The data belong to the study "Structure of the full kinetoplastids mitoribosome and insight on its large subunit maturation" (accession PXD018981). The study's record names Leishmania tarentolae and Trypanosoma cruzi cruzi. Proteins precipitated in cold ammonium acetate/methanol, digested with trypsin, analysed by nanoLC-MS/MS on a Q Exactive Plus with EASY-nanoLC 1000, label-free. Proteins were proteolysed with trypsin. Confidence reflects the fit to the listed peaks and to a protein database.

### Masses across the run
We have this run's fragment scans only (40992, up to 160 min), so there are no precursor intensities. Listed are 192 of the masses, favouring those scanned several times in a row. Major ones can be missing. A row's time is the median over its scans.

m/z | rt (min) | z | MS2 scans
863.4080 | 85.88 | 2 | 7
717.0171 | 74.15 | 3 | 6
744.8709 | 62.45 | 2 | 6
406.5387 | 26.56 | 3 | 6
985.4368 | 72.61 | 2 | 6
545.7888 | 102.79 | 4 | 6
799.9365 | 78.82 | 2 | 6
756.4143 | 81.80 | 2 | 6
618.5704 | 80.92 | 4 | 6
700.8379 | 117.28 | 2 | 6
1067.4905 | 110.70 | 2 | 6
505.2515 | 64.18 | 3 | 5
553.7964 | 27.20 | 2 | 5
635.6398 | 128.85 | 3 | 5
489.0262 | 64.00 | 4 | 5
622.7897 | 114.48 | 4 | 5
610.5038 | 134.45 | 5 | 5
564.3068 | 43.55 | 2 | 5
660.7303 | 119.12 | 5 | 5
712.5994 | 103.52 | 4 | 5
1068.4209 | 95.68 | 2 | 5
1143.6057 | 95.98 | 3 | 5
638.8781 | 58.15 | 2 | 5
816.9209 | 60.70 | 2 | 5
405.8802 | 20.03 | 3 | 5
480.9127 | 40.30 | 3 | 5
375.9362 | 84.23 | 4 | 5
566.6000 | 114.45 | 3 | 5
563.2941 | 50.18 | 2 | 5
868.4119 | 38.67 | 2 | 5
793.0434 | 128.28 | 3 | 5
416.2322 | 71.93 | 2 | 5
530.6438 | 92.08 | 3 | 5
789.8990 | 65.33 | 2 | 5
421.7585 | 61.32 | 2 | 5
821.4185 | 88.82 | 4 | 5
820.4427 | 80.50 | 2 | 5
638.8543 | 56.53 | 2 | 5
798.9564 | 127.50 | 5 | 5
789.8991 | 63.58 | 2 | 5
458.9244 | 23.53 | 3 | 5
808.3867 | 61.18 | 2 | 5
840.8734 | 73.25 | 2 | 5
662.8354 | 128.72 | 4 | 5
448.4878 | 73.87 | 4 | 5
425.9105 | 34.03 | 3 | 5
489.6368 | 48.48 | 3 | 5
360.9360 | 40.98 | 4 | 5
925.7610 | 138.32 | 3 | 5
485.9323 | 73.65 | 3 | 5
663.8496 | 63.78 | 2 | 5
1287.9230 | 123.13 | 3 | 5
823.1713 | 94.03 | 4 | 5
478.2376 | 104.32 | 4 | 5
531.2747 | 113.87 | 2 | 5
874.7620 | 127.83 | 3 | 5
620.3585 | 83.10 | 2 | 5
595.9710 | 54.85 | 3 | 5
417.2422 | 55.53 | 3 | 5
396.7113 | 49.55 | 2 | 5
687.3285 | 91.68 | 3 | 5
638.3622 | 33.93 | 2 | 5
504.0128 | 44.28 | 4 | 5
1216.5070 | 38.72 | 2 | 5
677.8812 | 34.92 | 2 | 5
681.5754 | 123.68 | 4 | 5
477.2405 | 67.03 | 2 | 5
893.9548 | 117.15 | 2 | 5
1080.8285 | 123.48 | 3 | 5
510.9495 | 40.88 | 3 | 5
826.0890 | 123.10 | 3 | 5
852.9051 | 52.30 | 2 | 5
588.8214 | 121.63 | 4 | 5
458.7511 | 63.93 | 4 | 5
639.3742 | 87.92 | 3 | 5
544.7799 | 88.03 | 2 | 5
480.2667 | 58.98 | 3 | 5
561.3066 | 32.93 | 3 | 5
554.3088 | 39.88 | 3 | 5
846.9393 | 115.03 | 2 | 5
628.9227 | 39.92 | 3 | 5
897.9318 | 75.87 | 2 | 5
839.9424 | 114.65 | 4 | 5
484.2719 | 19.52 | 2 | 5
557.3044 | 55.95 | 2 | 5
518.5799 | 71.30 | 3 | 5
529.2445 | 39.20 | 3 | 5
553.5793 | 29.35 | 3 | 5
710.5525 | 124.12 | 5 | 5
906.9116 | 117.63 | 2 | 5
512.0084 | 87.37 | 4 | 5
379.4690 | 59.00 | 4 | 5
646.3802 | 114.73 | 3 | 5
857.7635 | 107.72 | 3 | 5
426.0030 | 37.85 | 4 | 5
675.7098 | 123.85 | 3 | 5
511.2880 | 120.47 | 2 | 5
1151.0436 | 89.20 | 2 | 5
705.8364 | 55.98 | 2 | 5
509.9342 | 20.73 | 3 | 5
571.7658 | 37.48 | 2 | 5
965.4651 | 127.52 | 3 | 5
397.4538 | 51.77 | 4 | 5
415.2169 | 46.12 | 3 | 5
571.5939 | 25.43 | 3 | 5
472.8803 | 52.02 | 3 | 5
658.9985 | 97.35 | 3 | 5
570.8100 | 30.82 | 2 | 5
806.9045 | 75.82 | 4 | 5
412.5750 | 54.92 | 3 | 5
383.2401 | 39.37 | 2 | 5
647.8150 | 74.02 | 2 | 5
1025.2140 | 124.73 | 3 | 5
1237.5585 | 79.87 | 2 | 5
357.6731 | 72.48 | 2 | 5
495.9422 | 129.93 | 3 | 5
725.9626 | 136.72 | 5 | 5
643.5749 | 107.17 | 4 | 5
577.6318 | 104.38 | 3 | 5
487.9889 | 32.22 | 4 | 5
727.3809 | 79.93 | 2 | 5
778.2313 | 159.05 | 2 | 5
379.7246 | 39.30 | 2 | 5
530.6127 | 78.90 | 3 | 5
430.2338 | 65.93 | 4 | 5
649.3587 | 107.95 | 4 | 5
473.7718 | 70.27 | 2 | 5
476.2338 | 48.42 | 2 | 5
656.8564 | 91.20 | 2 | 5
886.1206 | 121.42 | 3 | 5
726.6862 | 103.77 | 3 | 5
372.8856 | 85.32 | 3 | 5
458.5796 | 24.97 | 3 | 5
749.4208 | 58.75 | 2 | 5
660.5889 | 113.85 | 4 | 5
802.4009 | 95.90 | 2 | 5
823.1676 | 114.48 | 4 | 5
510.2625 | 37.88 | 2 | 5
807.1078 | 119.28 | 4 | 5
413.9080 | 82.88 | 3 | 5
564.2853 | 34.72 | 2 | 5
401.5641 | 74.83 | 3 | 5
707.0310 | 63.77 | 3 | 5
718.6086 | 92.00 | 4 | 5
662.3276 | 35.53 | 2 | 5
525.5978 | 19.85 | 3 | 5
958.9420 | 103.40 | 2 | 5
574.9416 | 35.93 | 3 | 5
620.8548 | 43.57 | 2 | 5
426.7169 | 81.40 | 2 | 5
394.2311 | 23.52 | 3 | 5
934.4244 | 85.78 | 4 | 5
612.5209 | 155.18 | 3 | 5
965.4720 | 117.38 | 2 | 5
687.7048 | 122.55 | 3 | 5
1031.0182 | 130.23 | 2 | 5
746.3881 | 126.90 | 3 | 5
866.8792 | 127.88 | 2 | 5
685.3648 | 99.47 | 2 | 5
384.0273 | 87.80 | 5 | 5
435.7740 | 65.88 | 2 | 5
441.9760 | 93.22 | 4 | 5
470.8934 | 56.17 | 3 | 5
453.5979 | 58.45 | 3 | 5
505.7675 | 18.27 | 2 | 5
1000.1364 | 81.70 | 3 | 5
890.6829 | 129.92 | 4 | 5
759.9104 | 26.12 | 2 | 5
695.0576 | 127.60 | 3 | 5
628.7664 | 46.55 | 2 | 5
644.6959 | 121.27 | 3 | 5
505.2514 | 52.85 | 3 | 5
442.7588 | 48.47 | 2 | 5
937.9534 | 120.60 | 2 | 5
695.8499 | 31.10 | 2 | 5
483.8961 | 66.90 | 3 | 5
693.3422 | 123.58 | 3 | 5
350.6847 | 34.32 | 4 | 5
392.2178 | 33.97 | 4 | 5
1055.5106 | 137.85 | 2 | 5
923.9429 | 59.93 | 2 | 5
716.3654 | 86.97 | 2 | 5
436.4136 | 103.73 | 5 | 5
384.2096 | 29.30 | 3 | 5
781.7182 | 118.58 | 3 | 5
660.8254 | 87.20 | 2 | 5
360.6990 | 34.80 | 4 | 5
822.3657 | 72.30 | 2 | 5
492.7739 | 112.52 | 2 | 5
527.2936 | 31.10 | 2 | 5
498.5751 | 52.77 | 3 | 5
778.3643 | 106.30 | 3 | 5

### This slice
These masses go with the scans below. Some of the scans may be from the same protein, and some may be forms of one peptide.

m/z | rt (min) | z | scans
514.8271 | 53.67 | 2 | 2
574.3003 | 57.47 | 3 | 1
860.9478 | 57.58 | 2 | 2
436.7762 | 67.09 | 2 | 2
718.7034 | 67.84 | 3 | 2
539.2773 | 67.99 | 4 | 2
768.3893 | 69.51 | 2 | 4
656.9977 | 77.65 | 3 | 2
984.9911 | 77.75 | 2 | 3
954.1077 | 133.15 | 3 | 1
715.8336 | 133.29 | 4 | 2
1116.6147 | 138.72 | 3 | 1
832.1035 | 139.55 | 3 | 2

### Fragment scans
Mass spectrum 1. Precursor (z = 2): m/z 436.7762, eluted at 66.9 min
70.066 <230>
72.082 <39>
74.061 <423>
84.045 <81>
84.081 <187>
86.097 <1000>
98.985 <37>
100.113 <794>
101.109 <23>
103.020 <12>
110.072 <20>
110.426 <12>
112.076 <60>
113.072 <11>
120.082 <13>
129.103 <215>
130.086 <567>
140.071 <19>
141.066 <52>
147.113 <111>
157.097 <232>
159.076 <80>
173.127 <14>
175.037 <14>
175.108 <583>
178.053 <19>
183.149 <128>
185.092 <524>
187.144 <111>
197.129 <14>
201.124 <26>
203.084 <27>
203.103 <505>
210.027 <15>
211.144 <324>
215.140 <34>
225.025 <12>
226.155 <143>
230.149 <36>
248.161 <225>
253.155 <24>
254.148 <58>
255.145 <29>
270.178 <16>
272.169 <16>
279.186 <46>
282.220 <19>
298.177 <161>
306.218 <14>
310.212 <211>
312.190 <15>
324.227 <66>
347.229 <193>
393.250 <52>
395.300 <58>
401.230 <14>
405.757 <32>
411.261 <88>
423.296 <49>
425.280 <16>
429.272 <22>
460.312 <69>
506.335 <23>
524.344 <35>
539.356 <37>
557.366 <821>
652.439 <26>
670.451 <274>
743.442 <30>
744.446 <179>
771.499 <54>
Putative IDs:
* TTLPLVTK 0.99
Annotation: 70.07 [immonium P] | 72.08 [immonium V] | 74.06 [a1] | 84.08 [immonium K-NH3] | 86.10 [immonium L/I] | 129.10 [y1-H2O] | 130.09 [y1-NH3] | 147.11 [y1] | 173.13 [int VT-CO] | 175.11 [a2] | 183.15 [int LP-CO] | 185.09 [b2-H2O] | 187.14 [int TL-CO] | 197.13 [int TL-H2O] | 201.12 [int VT] | 203.10 [b2] | 211.14 [int LP] | 215.14 [int TL] | 230.15 [y2-H2O] | 248.16 [y2] | 270.18 [y5-H2O(2+)] | 279.19 [y5(2+)] | 298.18 [b3-H2O] | 310.21 [int PLV] | 312.19 [int TLP] | 324.23 [int LPL] | 347.23 [y3] | 411.26 [int PLVT] | 423.30 [int LPLV] | 460.31 [y4] | 539.36 [y5-H2O] | 557.37 [y5] | 652.44 [y6-H2O] | 670.45 [y6] | 771.50 [y7]

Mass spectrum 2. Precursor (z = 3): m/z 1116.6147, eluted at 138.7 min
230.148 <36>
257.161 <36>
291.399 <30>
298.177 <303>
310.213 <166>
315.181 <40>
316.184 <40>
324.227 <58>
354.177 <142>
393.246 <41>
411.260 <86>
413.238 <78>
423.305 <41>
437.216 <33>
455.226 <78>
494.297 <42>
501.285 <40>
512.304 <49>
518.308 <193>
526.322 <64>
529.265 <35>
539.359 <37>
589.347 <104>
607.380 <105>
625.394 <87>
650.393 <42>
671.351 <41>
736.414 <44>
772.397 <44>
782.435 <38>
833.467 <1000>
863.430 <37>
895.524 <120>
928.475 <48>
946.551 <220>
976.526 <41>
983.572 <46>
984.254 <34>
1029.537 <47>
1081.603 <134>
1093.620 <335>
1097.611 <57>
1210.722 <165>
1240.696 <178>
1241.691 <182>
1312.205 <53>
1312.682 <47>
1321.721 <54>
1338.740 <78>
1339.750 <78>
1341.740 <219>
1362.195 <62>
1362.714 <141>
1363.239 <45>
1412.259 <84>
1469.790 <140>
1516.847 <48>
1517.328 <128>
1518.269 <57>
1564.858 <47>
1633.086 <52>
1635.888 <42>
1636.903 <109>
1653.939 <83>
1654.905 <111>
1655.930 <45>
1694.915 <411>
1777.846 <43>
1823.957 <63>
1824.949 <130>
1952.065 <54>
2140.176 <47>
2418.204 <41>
Putative IDs:
* TTLPLVTKENIWKEPQQTFFLPFAPFVR 0.99
Annotation: 230.15 [int TK] | 257.16 [y2-NH3] | 298.18 [b3-H2O] | 310.21 [int PLV] | 315.18 [int WK] | 316.18 [b3] | 324.23 [int LPL] | 354.18 [int PQQ] | 411.26 [int PLVT] | 413.24 [b4] | 455.23 [int PQQT] | 501.29 [y4-NH3] | 518.31 [y4] | 526.32 [b5] | 539.36 [int PLVTK] | 589.35 [y5] | 607.38 [b6-H2O] | 625.39 [b6] | 736.41 [y6] | 833.47 [y7] | 946.55 [y8] | 976.53 [y16(2+)] | 983.57 [b9] | 1093.62 [y9] | 1097.61 [b10] | 1210.72 [b11] | 1240.70 [y10] | 1241.69 [y10 iso1] | 1341.74 [y11] | 1362.20 [y22(2+)] | 1469.79 [y12] | 1516.85 [y25(2+)] | 1564.86 [y26-NH3(2+)] | 1635.89 [b14-H2O] | 1636.90 [b14-NH3] | 1653.94 [b14] | 1694.92 [y14] | 1823.96 [y15] | 1824.95 [y15 iso1] | 1952.07 [y16]

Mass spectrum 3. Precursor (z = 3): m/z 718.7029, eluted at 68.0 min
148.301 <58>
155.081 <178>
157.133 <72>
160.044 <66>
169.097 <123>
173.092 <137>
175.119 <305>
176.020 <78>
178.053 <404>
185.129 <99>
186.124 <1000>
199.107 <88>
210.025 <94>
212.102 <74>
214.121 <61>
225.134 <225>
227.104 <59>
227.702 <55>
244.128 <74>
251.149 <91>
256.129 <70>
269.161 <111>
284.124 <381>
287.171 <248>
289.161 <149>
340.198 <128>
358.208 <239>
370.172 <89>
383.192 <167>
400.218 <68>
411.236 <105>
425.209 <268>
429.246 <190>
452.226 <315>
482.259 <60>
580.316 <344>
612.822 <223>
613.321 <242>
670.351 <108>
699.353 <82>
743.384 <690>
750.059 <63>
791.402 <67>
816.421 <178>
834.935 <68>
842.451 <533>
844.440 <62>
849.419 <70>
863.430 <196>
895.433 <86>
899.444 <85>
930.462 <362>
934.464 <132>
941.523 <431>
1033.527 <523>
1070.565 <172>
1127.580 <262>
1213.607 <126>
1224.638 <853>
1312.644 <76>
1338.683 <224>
Putative IDs:
* GKTAAGSSGVNPGEVVYKYNR 0.99
Annotation: 155.08 [int PG] | 169.10 [b2-NH3] | 173.09 [int TA] | 175.12 [y1] | 186.12 [b2] | 212.10 [int NP] | 214.12 [int VN] | 244.13 [int TAA] | 269.16 [b3-H2O] | 284.12 [int PGE] | 287.17 [b3] | 289.16 [y2] | 340.20 [b4-H2O] | 358.21 [b4] | 383.19 [int PGEV] | 411.24 [b5-H2O] | 429.25 [b5] | 452.23 [y3] | 482.26 [int PGEVV] | 580.32 [y4] | 612.82 [y10(2+)] | 613.32 [y10(2+) iso1] | 743.38 [y5] | 791.40 [y14(2+)] | 816.42 [b10] | 842.45 [y6] | 863.43 [y16(2+)] | 930.46 [b11] | 934.46 [y18(2+)] | 941.52 [y7] | 1070.57 [y8] | 1127.58 [y9] | 1224.64 [y10] | 1312.64 [b15] | 1338.68 [y11]

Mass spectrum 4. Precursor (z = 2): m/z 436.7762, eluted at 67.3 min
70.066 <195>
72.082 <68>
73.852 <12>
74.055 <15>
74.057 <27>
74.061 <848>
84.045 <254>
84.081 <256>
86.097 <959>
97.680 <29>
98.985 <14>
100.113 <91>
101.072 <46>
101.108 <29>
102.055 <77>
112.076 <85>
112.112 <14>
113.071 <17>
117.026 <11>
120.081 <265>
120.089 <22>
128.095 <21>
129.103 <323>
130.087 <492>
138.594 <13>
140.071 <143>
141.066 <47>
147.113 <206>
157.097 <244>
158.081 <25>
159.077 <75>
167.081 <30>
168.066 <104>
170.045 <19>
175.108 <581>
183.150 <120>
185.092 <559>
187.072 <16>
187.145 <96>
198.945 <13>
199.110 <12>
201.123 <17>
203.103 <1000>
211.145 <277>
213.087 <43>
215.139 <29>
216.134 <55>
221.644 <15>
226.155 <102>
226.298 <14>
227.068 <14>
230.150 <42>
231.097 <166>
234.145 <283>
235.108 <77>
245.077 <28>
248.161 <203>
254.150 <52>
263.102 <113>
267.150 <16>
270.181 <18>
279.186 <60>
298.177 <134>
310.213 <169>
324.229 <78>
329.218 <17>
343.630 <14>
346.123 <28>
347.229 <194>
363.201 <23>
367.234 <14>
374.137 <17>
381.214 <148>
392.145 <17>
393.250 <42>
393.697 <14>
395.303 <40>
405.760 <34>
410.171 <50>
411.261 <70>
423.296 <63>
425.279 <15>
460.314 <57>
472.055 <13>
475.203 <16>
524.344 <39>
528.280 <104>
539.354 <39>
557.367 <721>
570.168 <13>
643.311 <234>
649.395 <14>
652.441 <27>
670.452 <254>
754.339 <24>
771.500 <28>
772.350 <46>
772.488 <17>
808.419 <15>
The same precursor as scan 1 and at about the same time. The peaks in common include scan 1's y1, y2, y3, y4, y5, y5(2+), y6 and y7.
Putative IDs:
* TTLPLVTK 0.99
Annotation: 70.07 [immonium P] | 72.08 [immonium V] | 74.06 [a1] | 84.08 [immonium K-NH3] | 86.10 [immonium L/I] | 101.11 [immonium K] | 129.10 [y1-H2O] | 130.09 [y1-NH3] | 147.11 [y1] | 175.11 [a2] | 183.15 [int LP-CO] | 185.09 [b2-H2O] | 187.15 [int TL-CO] | 201.12 [int VT] | 203.10 [b2] | 211.15 [int LP] | 215.14 [int TL] | 230.15 [y2-H2O] | 248.16 [y2] | 270.18 [y5-H2O(2+)] | 279.19 [y5(2+)] | 298.18 [b3-H2O] | 310.21 [int PLV] | 324.23 [int LPL] | 329.22 [y3-H2O] | 347.23 [y3] | 411.26 [int PLVT] | 423.30 [int LPLV] | 425.28 [int TLPL] | 460.31 [y4] | 539.35 [y5-H2O] | 557.37 [y5] | 652.44 [y6-H2O] | 670.45 [y6] | 771.50 [y7]
Likely also present: TEDFFSK [z=2] - 231.10 [b2] | 234.15 [y2] | 346.12 [b3] | 381.21 [y3] | 528.28 [y4] | 643.31 [y5] | 772.35 [y6]

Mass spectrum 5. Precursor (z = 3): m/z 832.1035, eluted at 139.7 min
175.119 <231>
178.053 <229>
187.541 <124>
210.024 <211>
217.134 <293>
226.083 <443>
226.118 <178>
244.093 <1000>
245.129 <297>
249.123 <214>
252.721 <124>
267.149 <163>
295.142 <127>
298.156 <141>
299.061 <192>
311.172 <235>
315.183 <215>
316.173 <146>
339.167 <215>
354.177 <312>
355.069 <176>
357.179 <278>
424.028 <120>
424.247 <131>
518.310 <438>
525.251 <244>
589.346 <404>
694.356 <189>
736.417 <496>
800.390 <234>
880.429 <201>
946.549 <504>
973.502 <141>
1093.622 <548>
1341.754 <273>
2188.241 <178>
Against scan 2, the neutral mass is about 853.53 Da lighter. The peaks in common include scan 2's y4, y5, y6, y8, y9 and y11. Moved by the same mass: scan 2's b14 to 800.39 (b6 here).
Putative IDs:
* ENIWKEPQQTFFLPFAPFVR 0.98
Annotation: 175.12 [y1] | 217.13 [int PF-CO] | 226.08 [b2-H2O] | 226.12 [int PQ] | 244.09 [b2] | 245.13 [int PF] | 249.12 [int TF] | 315.18 [int WK] | 339.17 [b3-H2O] | 354.18 [int PQQ] | 357.18 [b3] | 518.31 [y4] | 525.25 [b4-H2O] | 589.35 [y5] | 736.42 [y6] | 800.39 [b6] | 880.43 [b7-NH3] | 946.55 [y8] | 1093.62 [y9] | 1341.75 [y11]

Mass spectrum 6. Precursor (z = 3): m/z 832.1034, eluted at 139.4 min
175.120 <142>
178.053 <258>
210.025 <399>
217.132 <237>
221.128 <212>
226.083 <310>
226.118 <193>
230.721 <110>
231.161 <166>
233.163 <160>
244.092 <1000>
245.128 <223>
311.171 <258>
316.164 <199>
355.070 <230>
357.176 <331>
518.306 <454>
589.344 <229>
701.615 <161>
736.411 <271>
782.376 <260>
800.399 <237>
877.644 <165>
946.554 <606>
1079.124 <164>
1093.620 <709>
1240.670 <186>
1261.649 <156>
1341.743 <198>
Same precursor as scan 5 and at about the same time. The peaks in common include that scan's b6, y1, y4, y5, y6, y8, y9 and y11.
Putative IDs:
* ENIWKEPQQTFFLPFAPFVR 0.99
Annotation: 175.12 [y1] | 217.13 [int PF-CO] | 226.08 [b2-H2O] | 226.12 [int PQ] | 244.09 [b2] | 245.13 [int PF] | 316.16 [int PFA] | 357.18 [b3] | 518.31 [y4] | 589.34 [y5] | 736.41 [y6] | 782.38 [b6-H2O] | 800.40 [b6] | 946.55 [y8] | 1093.62 [y9] | 1240.67 [y10] | 1341.74 [y11]

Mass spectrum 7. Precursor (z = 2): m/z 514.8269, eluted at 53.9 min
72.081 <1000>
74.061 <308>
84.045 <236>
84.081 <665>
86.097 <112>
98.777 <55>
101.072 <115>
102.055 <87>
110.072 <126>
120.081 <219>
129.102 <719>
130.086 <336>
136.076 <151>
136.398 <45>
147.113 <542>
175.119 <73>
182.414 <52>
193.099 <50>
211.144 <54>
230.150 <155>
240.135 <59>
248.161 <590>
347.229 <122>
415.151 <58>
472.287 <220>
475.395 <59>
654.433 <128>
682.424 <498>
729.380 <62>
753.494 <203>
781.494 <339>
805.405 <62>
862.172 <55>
Relative to scan 1, this peptide measures about 156.10 Da heavier. Shared peaks include scan 1's y1, y2 and y3.
Putative IDs:
* RTTLPLVTK 0.85
* anything else 0.15
Annotation: 72.08 [immonium V] | 74.06 [immonium T] | 84.08 [immonium K-NH3] | 86.10 [immonium L/I] | 129.10 [y1-H2O] | 130.09 [y1-NH3] | 147.11 [y1] | 211.14 [int LP] | 230.15 [y2-H2O] | 248.16 [y2] | 347.23 [y3] | 472.29 [b4] | 654.43 [a6] | 682.42 [b6] | 753.49 [y7-H2O] | 781.49 [b7]

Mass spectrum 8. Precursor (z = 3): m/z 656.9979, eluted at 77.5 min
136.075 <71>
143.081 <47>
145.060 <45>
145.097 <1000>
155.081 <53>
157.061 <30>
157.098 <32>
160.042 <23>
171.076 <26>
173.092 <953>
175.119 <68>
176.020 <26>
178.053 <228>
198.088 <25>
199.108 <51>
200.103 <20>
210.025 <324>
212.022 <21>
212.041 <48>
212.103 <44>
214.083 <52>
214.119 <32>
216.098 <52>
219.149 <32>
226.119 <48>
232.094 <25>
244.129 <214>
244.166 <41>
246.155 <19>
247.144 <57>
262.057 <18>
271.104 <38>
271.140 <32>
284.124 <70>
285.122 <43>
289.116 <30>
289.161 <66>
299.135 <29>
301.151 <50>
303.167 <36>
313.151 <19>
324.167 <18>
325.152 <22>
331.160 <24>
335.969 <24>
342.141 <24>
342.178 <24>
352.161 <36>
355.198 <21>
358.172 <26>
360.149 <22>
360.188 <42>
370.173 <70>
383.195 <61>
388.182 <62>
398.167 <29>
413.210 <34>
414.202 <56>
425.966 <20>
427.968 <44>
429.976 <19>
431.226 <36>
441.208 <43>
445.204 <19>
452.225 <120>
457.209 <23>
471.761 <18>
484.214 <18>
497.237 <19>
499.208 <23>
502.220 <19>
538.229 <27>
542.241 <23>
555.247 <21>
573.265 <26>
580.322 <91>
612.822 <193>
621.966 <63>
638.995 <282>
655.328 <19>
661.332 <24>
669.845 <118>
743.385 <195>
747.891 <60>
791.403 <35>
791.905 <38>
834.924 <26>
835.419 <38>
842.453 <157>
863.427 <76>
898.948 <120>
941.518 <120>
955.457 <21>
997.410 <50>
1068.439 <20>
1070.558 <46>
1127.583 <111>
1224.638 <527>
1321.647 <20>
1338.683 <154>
Compared with scan 3, the neutral mass is about 185.12 Da lighter. Shared peaks include that scan's y7, y8, y9, y10, y10(2+), y11, y14(2+) and y16(2+). Shifted by that mass: that scan's b4 to 173.09 (b2 here), b5 to 244.13 (b3 here).
Putative IDs:
* TAAGSSGVNPGEVVYKYNR 0.99
Annotation: 136.08 [immonium Y] | 143.08 [int AA] | 145.06 [int GS] | 145.10 [a2] | 155.08 [b2-H2O] | 157.10 [int GV] | 173.09 [b2] | 175.12 [y1] | 198.09 [int AGS-H2O] | 200.10 [int AAG] | 212.10 [int NP] | 214.08 [int GSS-H2O] | 214.12 [int VN] | 216.10 [int AGS] | 226.12 [b3-H2O] | 232.09 [int GSS] | 244.13 [b3] | 271.14 [int GVN] | 284.12 [int PGE] | 289.12 [int GSSG] | 289.16 [y2] | 301.15 [b4] | 331.16 [int SSGV] | 358.17 [int SGVN] | 360.19 [a5] | 370.17 [b5-H2O] | 383.20 [int PGEV] | 388.18 [b5] | 398.17 [int NPGE] | 452.23 [y3] | 457.21 [b6-H2O] | 580.32 [y4] | 612.82 [y10(2+)] | 661.33 [y11-NH3(2+)] | 669.85 [y11(2+)] | 743.39 [y5] | 747.89 [y13(2+)] | 791.40 [y14(2+)] | 791.91 [y14(2+) iso1] | 834.92 [y15(2+)] | 835.42 [y15(2+) iso1] | 842.45 [y6] | 863.43 [y16(2+)] | 898.95 [y17(2+)] | 941.52 [y7] | 1070.56 [y8] | 1127.58 [y9] | 1224.64 [y10] | 1321.65 [y11-NH3] | 1338.68 [y11]

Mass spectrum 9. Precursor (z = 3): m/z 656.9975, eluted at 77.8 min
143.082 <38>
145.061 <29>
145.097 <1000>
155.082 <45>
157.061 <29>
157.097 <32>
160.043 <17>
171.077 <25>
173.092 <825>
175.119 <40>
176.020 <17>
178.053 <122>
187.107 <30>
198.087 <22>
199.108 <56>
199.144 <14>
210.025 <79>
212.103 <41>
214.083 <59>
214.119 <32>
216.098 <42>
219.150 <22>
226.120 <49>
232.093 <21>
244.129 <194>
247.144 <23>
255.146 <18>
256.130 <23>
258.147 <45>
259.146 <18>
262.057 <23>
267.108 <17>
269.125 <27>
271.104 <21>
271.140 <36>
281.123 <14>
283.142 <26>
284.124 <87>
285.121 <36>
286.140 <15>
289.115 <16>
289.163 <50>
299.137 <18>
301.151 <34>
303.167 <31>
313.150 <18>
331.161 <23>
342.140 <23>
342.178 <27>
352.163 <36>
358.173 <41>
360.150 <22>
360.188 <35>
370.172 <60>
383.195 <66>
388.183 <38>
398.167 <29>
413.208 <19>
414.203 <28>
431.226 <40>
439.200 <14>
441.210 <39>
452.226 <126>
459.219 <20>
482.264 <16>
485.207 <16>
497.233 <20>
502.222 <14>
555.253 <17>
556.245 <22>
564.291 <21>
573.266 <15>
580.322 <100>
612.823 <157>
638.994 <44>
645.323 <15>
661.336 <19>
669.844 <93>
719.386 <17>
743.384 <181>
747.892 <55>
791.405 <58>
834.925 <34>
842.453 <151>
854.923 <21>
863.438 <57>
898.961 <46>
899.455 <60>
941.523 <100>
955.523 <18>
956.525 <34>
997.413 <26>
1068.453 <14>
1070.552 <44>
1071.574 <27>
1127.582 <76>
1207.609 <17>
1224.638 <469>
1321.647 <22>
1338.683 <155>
Same precursor as scan 8 and at about the same time. Shared peaks include scan 8's y10, y10(2+), y11, y11(2+), y13(2+), y14(2+), y15(2+) and y16(2+).
Putative IDs:
* TAAGSSGVNPGEVVYKYNR 0.99
Annotation: 143.08 [int AA] | 145.06 [int GS] | 145.10 [a2] | 155.08 [b2-H2O] | 157.10 [int GV] | 173.09 [b2] | 175.12 [y1] | 198.09 [int AGS-H2O] | 199.14 [int VV] | 212.10 [int NP] | 214.08 [int GSS-H2O] | 214.12 [int VN] | 216.10 [int AGS] | 226.12 [b3-H2O] | 232.09 [int GSS] | 244.13 [b3] | 269.13 [int NPG] | 271.14 [int GVN] | 283.14 [b4-H2O] | 284.12 [int PGE] | 286.14 [int GEV] | 289.12 [int GSSG] | 289.16 [y2] | 301.15 [b4] | 331.16 [int SSGV] | 358.17 [int SGVN] | 360.19 [a5] | 370.17 [b5-H2O] | 383.20 [int PGEV] | 388.18 [b5] | 398.17 [int NPGE] | 452.23 [y3] | 482.26 [int PGEVV] | 564.29 [y9(2+)] | 580.32 [y4] | 612.82 [y10(2+)] | 645.32 [int PGEVVY] | 661.34 [y11-NH3(2+)] | 669.84 [y11(2+)] | 719.39 [y12(2+)] | 743.38 [y5] | 747.89 [y13(2+)] | 791.41 [y14(2+)] | 834.93 [y15(2+)] | 842.45 [y6] | 854.92 [y16-NH3(2+)] | 863.44 [y16(2+)] | 941.52 [y7] | 1127.58 [y9] | 1207.61 [y10-NH3] | 1224.64 [y10] | 1321.65 [y11-NH3] | 1338.68 [y11]

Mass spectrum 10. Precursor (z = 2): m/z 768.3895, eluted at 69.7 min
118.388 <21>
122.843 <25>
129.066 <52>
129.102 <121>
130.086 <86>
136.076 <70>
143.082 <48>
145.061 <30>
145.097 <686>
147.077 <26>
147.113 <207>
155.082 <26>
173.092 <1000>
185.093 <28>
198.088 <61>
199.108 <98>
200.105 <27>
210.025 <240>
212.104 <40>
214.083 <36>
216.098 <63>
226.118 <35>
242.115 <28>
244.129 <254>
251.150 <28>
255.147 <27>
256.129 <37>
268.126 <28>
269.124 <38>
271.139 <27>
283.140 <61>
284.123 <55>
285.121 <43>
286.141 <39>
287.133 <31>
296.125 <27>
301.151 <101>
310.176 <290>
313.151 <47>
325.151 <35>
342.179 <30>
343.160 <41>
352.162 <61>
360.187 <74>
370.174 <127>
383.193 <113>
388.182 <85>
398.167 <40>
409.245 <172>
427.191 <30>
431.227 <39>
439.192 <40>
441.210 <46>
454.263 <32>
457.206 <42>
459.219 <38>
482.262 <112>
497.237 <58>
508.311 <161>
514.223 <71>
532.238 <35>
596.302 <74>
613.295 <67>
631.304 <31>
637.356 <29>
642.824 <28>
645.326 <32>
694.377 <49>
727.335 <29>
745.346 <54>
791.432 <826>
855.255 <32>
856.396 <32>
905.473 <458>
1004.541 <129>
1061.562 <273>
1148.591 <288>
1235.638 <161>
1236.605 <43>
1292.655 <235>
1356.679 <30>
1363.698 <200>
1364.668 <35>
Relative to scan 9, the neutral mass is about 433.21 Da lighter. Recurring here: scan 9's b2, b3, b4 and b5. Moved by the same mass: scan 9's y4 to 147.11 (y1 here), y5 to 310.18 (y2 here), y6 to 409.25 (y3 here), y7 to 508.31 (y4 here), y9 to 694.38 (y6 here).
Putative IDs:
* TAAGSSGVNPGEVVYK 0.99
Annotation: 129.07 [int AG] | 129.10 [y1-H2O] | 130.09 [y1-NH3] | 136.08 [immonium Y] | 143.08 [int AA] | 145.06 [int GS] | 145.10 [a2] | 147.11 [y1] | 155.08 [b2-H2O] | 173.09 [b2] | 198.09 [int AGS-H2O] | 200.11 [int AAG] | 212.10 [int NP] | 216.10 [int AGS] | 226.12 [b3-H2O] | 244.13 [b3] | 269.12 [int NPG] | 271.14 [int GVN] | 283.14 [b4-H2O] | 284.12 [int PGE] | 286.14 [int GEV] | 287.13 [int AAGS] | 301.15 [b4] | 310.18 [y2] | 360.19 [a5] | 370.17 [b5-H2O] | 383.19 [int PGEV] | 388.18 [b5] | 398.17 [int NPGE] | 409.25 [y3] | 457.21 [b6-H2O] | 482.26 [int PGEVV] | 508.31 [y4] | 514.22 [b7-H2O] | 532.24 [b7] | 613.30 [b8-H2O] | 631.30 [b8] | 637.36 [y5] | 645.33 [int PGEVVY] | 694.38 [y6] | 727.34 [b9-H2O] | 745.35 [b9] | 791.43 [y7] | 905.47 [y8] | 1004.54 [y9] | 1061.56 [y10] | 1148.59 [y11] | 1235.64 [y12] | 1292.66 [y13] | 1363.70 [y14]

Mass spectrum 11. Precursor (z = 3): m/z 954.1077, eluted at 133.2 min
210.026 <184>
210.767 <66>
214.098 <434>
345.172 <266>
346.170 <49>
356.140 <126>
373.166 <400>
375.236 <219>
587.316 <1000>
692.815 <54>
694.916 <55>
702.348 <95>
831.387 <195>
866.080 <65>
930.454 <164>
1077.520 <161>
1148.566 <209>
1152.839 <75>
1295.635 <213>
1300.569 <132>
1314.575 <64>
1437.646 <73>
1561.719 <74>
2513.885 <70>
Putative IDs:
* WWVSNDHEFVHQFAFVEDPDVTR 0.99
Annotation: 345.17 [a2] | 373.17 [b2] | 375.24 [y3] | 587.32 [y5] | 702.35 [y6] | 831.39 [y7] | 930.45 [y8] | 1077.52 [y9] | 1148.57 [y10] | 1295.64 [y11] | 1300.57 [b10] | 1437.65 [b11]

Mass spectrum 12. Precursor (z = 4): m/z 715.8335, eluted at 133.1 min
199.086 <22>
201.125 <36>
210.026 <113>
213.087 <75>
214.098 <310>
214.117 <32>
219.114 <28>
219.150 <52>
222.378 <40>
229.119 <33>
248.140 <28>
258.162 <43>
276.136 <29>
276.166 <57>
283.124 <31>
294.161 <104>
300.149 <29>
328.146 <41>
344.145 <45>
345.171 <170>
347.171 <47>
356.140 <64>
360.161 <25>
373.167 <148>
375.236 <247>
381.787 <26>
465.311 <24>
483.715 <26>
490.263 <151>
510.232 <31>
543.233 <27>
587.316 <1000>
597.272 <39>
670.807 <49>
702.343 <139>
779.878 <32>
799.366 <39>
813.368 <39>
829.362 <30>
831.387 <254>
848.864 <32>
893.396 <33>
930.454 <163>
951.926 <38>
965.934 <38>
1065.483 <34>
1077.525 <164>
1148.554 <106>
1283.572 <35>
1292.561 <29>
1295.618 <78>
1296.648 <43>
The same neutral mass as scan 11, in a different charge state and at about the same time. Shared peaks include that scan's y3, y5, y6, y7, y8, y9, y10 and y11.
Putative IDs:
* WWVSNDHEFVHQFAFVEDPDVTR 0.99
Annotation: 201.13 [int VT] | 213.09 [int DP] | 219.11 [int FA] | 229.12 [int VE] | 248.14 [int QF-CO] | 276.14 [int QF] | 276.17 [y2] | 294.16 [y5(2+)] | 344.15 [int VED] | 345.17 [a2] | 347.17 [int QFA] | 373.17 [b2] | 375.24 [y3] | 490.26 [y4] | 587.32 [y5] | 702.34 [y6] | 813.37 [y7-H2O] | 829.36 [b20(3+)] | 831.39 [y7] | 930.45 [y8] | 965.93 [b15(2+)] | 1077.53 [y9] | 1148.55 [y10] | 1295.62 [y11]

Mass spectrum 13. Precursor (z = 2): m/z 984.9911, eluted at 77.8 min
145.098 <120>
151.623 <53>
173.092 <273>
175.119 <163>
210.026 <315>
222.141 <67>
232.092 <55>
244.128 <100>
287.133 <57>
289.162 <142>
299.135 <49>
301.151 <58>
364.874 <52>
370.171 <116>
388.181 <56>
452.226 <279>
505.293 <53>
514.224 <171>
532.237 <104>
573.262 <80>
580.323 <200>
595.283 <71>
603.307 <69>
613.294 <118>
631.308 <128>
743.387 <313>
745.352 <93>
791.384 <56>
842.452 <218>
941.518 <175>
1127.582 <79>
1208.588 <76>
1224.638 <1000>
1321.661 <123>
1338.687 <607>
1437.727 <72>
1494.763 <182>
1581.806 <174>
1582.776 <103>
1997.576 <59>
The same neutral mass as scan 9, in a different charge state and at about the same time. The peaks in common include that scan's y3, y4, y5, y6, y7, y9, y10 and y11.
Putative IDs:
* TAAGSSGVNPGEVVYKYNR 0.99
Annotation: 145.10 [a2] | 173.09 [b2] | 175.12 [y1] | 232.09 [int GSS] | 244.13 [b3] | 287.13 [int AAGS] | 289.16 [y2] | 301.15 [b4] | 370.17 [b5-H2O] | 388.18 [b5] | 452.23 [y3] | 514.22 [b7-H2O] | 532.24 [b7] | 580.32 [y4] | 603.31 [a8] | 613.29 [b8-H2O] | 631.31 [b8] | 743.39 [y5] | 745.35 [b9] | 842.45 [y6] | 941.52 [y7] | 1127.58 [y9] | 1208.59 [b14-H2O] | 1224.64 [y10] | 1321.66 [y11-NH3] | 1338.69 [y11] | 1437.73 [y12] | 1494.76 [y13] | 1581.81 [y14]

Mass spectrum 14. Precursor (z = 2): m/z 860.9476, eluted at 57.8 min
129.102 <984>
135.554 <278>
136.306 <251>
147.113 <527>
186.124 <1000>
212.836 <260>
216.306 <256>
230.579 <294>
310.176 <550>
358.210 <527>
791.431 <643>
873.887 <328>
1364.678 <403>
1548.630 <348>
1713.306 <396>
Relative to scan 10, the neutral mass is about 185.12 Da heavier. Shared peaks include that scan's y1, y2 and y7. Moved by the same mass: scan 10's b2 to 358.21 (b4 here).
Putative IDs:
* GKTAAGSSGVNPGEVVYK 0.90
Annotation: 129.10 [y1-H2O] | 147.11 [y1] | 186.12 [b2] | 310.18 [y2] | 358.21 [b4] | 791.43 [y7]

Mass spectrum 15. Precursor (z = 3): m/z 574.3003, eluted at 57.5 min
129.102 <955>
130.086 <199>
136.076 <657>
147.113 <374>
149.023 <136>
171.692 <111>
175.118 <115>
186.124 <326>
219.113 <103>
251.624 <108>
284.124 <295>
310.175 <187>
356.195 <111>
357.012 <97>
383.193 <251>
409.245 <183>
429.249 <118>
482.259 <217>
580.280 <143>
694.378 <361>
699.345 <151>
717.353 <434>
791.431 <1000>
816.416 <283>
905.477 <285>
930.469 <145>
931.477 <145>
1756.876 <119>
The same neutral mass as scan 14, in a different charge state and at about the same time. The peaks in common include that scan's b2, y1, y2 and y7.
Putative IDs:
* GKTAAGSSGVNPGEVVYK 0.99
Annotation: 129.10 [y1-H2O] | 130.09 [y1-NH3] | 136.08 [immonium Y] | 147.11 [y1] | 186.12 [b2] | 284.12 [int PGE] | 310.18 [y2] | 383.19 [int PGEV] | 409.25 [y3] | 429.25 [b5] | 482.26 [int PGEVV] | 694.38 [y6] | 699.35 [b9-H2O] | 717.35 [b9] | 791.43 [y7] | 816.42 [b10] | 905.48 [y8] | 930.47 [b11] | 931.48 [b11 iso1]

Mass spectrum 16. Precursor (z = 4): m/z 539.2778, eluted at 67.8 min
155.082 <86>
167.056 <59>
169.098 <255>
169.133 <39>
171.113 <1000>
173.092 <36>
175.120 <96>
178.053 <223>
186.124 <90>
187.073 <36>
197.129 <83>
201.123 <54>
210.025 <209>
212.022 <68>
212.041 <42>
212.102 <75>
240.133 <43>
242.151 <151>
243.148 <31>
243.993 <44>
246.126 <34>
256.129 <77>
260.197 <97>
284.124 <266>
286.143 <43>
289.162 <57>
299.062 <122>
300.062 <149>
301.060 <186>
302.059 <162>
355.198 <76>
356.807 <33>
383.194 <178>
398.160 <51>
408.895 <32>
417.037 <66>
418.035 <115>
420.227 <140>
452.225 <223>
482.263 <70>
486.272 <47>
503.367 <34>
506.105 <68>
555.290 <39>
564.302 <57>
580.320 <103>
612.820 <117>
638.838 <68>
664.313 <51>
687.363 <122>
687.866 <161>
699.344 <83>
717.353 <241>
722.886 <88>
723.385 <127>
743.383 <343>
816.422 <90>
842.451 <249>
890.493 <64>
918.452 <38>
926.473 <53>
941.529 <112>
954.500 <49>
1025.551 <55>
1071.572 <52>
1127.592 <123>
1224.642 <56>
The same neutral mass as scan 3, in a different charge state and at about the same time. Shared peaks include scan 3's y3, y4, y5, y6, y7, y9, y10 and y10(2+).
Putative IDs:
* GKTAAGSSGVNPGEVVYKYNR 0.99
Annotation: 169.10 [b2-NH3] | 175.12 [y1] | 186.12 [b2] | 284.12 [int PGE] | 286.14 [int GEV] | 289.16 [y2] | 383.19 [int PGEV] | 452.23 [y3] | 482.26 [int PGEVV] | 486.27 [b6] | 555.29 [b7-H2O] | 564.30 [y9(2+)] | 580.32 [y4] | 612.82 [y10(2+)] | 699.34 [b9-H2O] | 717.35 [b9] | 743.38 [y5] | 816.42 [b10] | 842.45 [y6] | 941.53 [y7] | 1127.59 [y9] | 1224.64 [y10]

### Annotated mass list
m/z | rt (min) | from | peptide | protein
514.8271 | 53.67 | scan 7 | RTTLPLVTK | Uncharacterized protein (A0A640KQZ2)
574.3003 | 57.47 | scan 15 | GKTAAGSSGVNPGEVVYK | Uncharacterized protein (A0A640KQZ2)
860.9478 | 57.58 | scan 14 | GKTAAGSSGVNPGEVVYK | Uncharacterized protein (A0A640KQZ2)
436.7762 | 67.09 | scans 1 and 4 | TTLPLVTK | Uncharacterized protein (A0A640KQZ2)
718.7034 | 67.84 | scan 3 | GKTAAGSSGVNPGEVVYKYNR | Uncharacterized protein (A0A640KQZ2)
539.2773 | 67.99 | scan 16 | GKTAAGSSGVNPGEVVYKYNR | Uncharacterized protein (A0A640KQZ2)
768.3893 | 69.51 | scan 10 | TAAGSSGVNPGEVVYK | Uncharacterized protein (A0A640KQZ2)
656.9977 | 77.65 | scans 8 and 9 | TAAGSSGVNPGEVVYKYNR | Uncharacterized protein (A0A640KQZ2)
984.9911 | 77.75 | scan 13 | TAAGSSGVNPGEVVYKYNR | Uncharacterized protein (A0A640KQZ2)
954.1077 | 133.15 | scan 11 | WWVSNDHEFVHQFAFVEDPDVTR | Uncharacterized protein (A0A640KQZ2)
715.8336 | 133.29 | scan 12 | WWVSNDHEFVHQFAFVEDPDVTR | Uncharacterized protein (A0A640KQZ2)
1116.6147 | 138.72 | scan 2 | TTLPLVTKENIWKEPQQTFFLPFAPFVR | Uncharacterized protein (A0A640KQZ2)
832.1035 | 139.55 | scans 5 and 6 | ENIWKEPQQTFFLPFAPFVR | Uncharacterized protein (A0A640KQZ2)

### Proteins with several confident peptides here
- Scans 1, 2, 3, 4, 5, 6, 7, 8, 9, 10, 11, 12, 13, 14, 15 and 16: 9 peptides of Uncharacterized protein (LtaPh_3307500, A0A640KQZ2). These scans cover residues 105-148 and 151-179 of its 216 residues.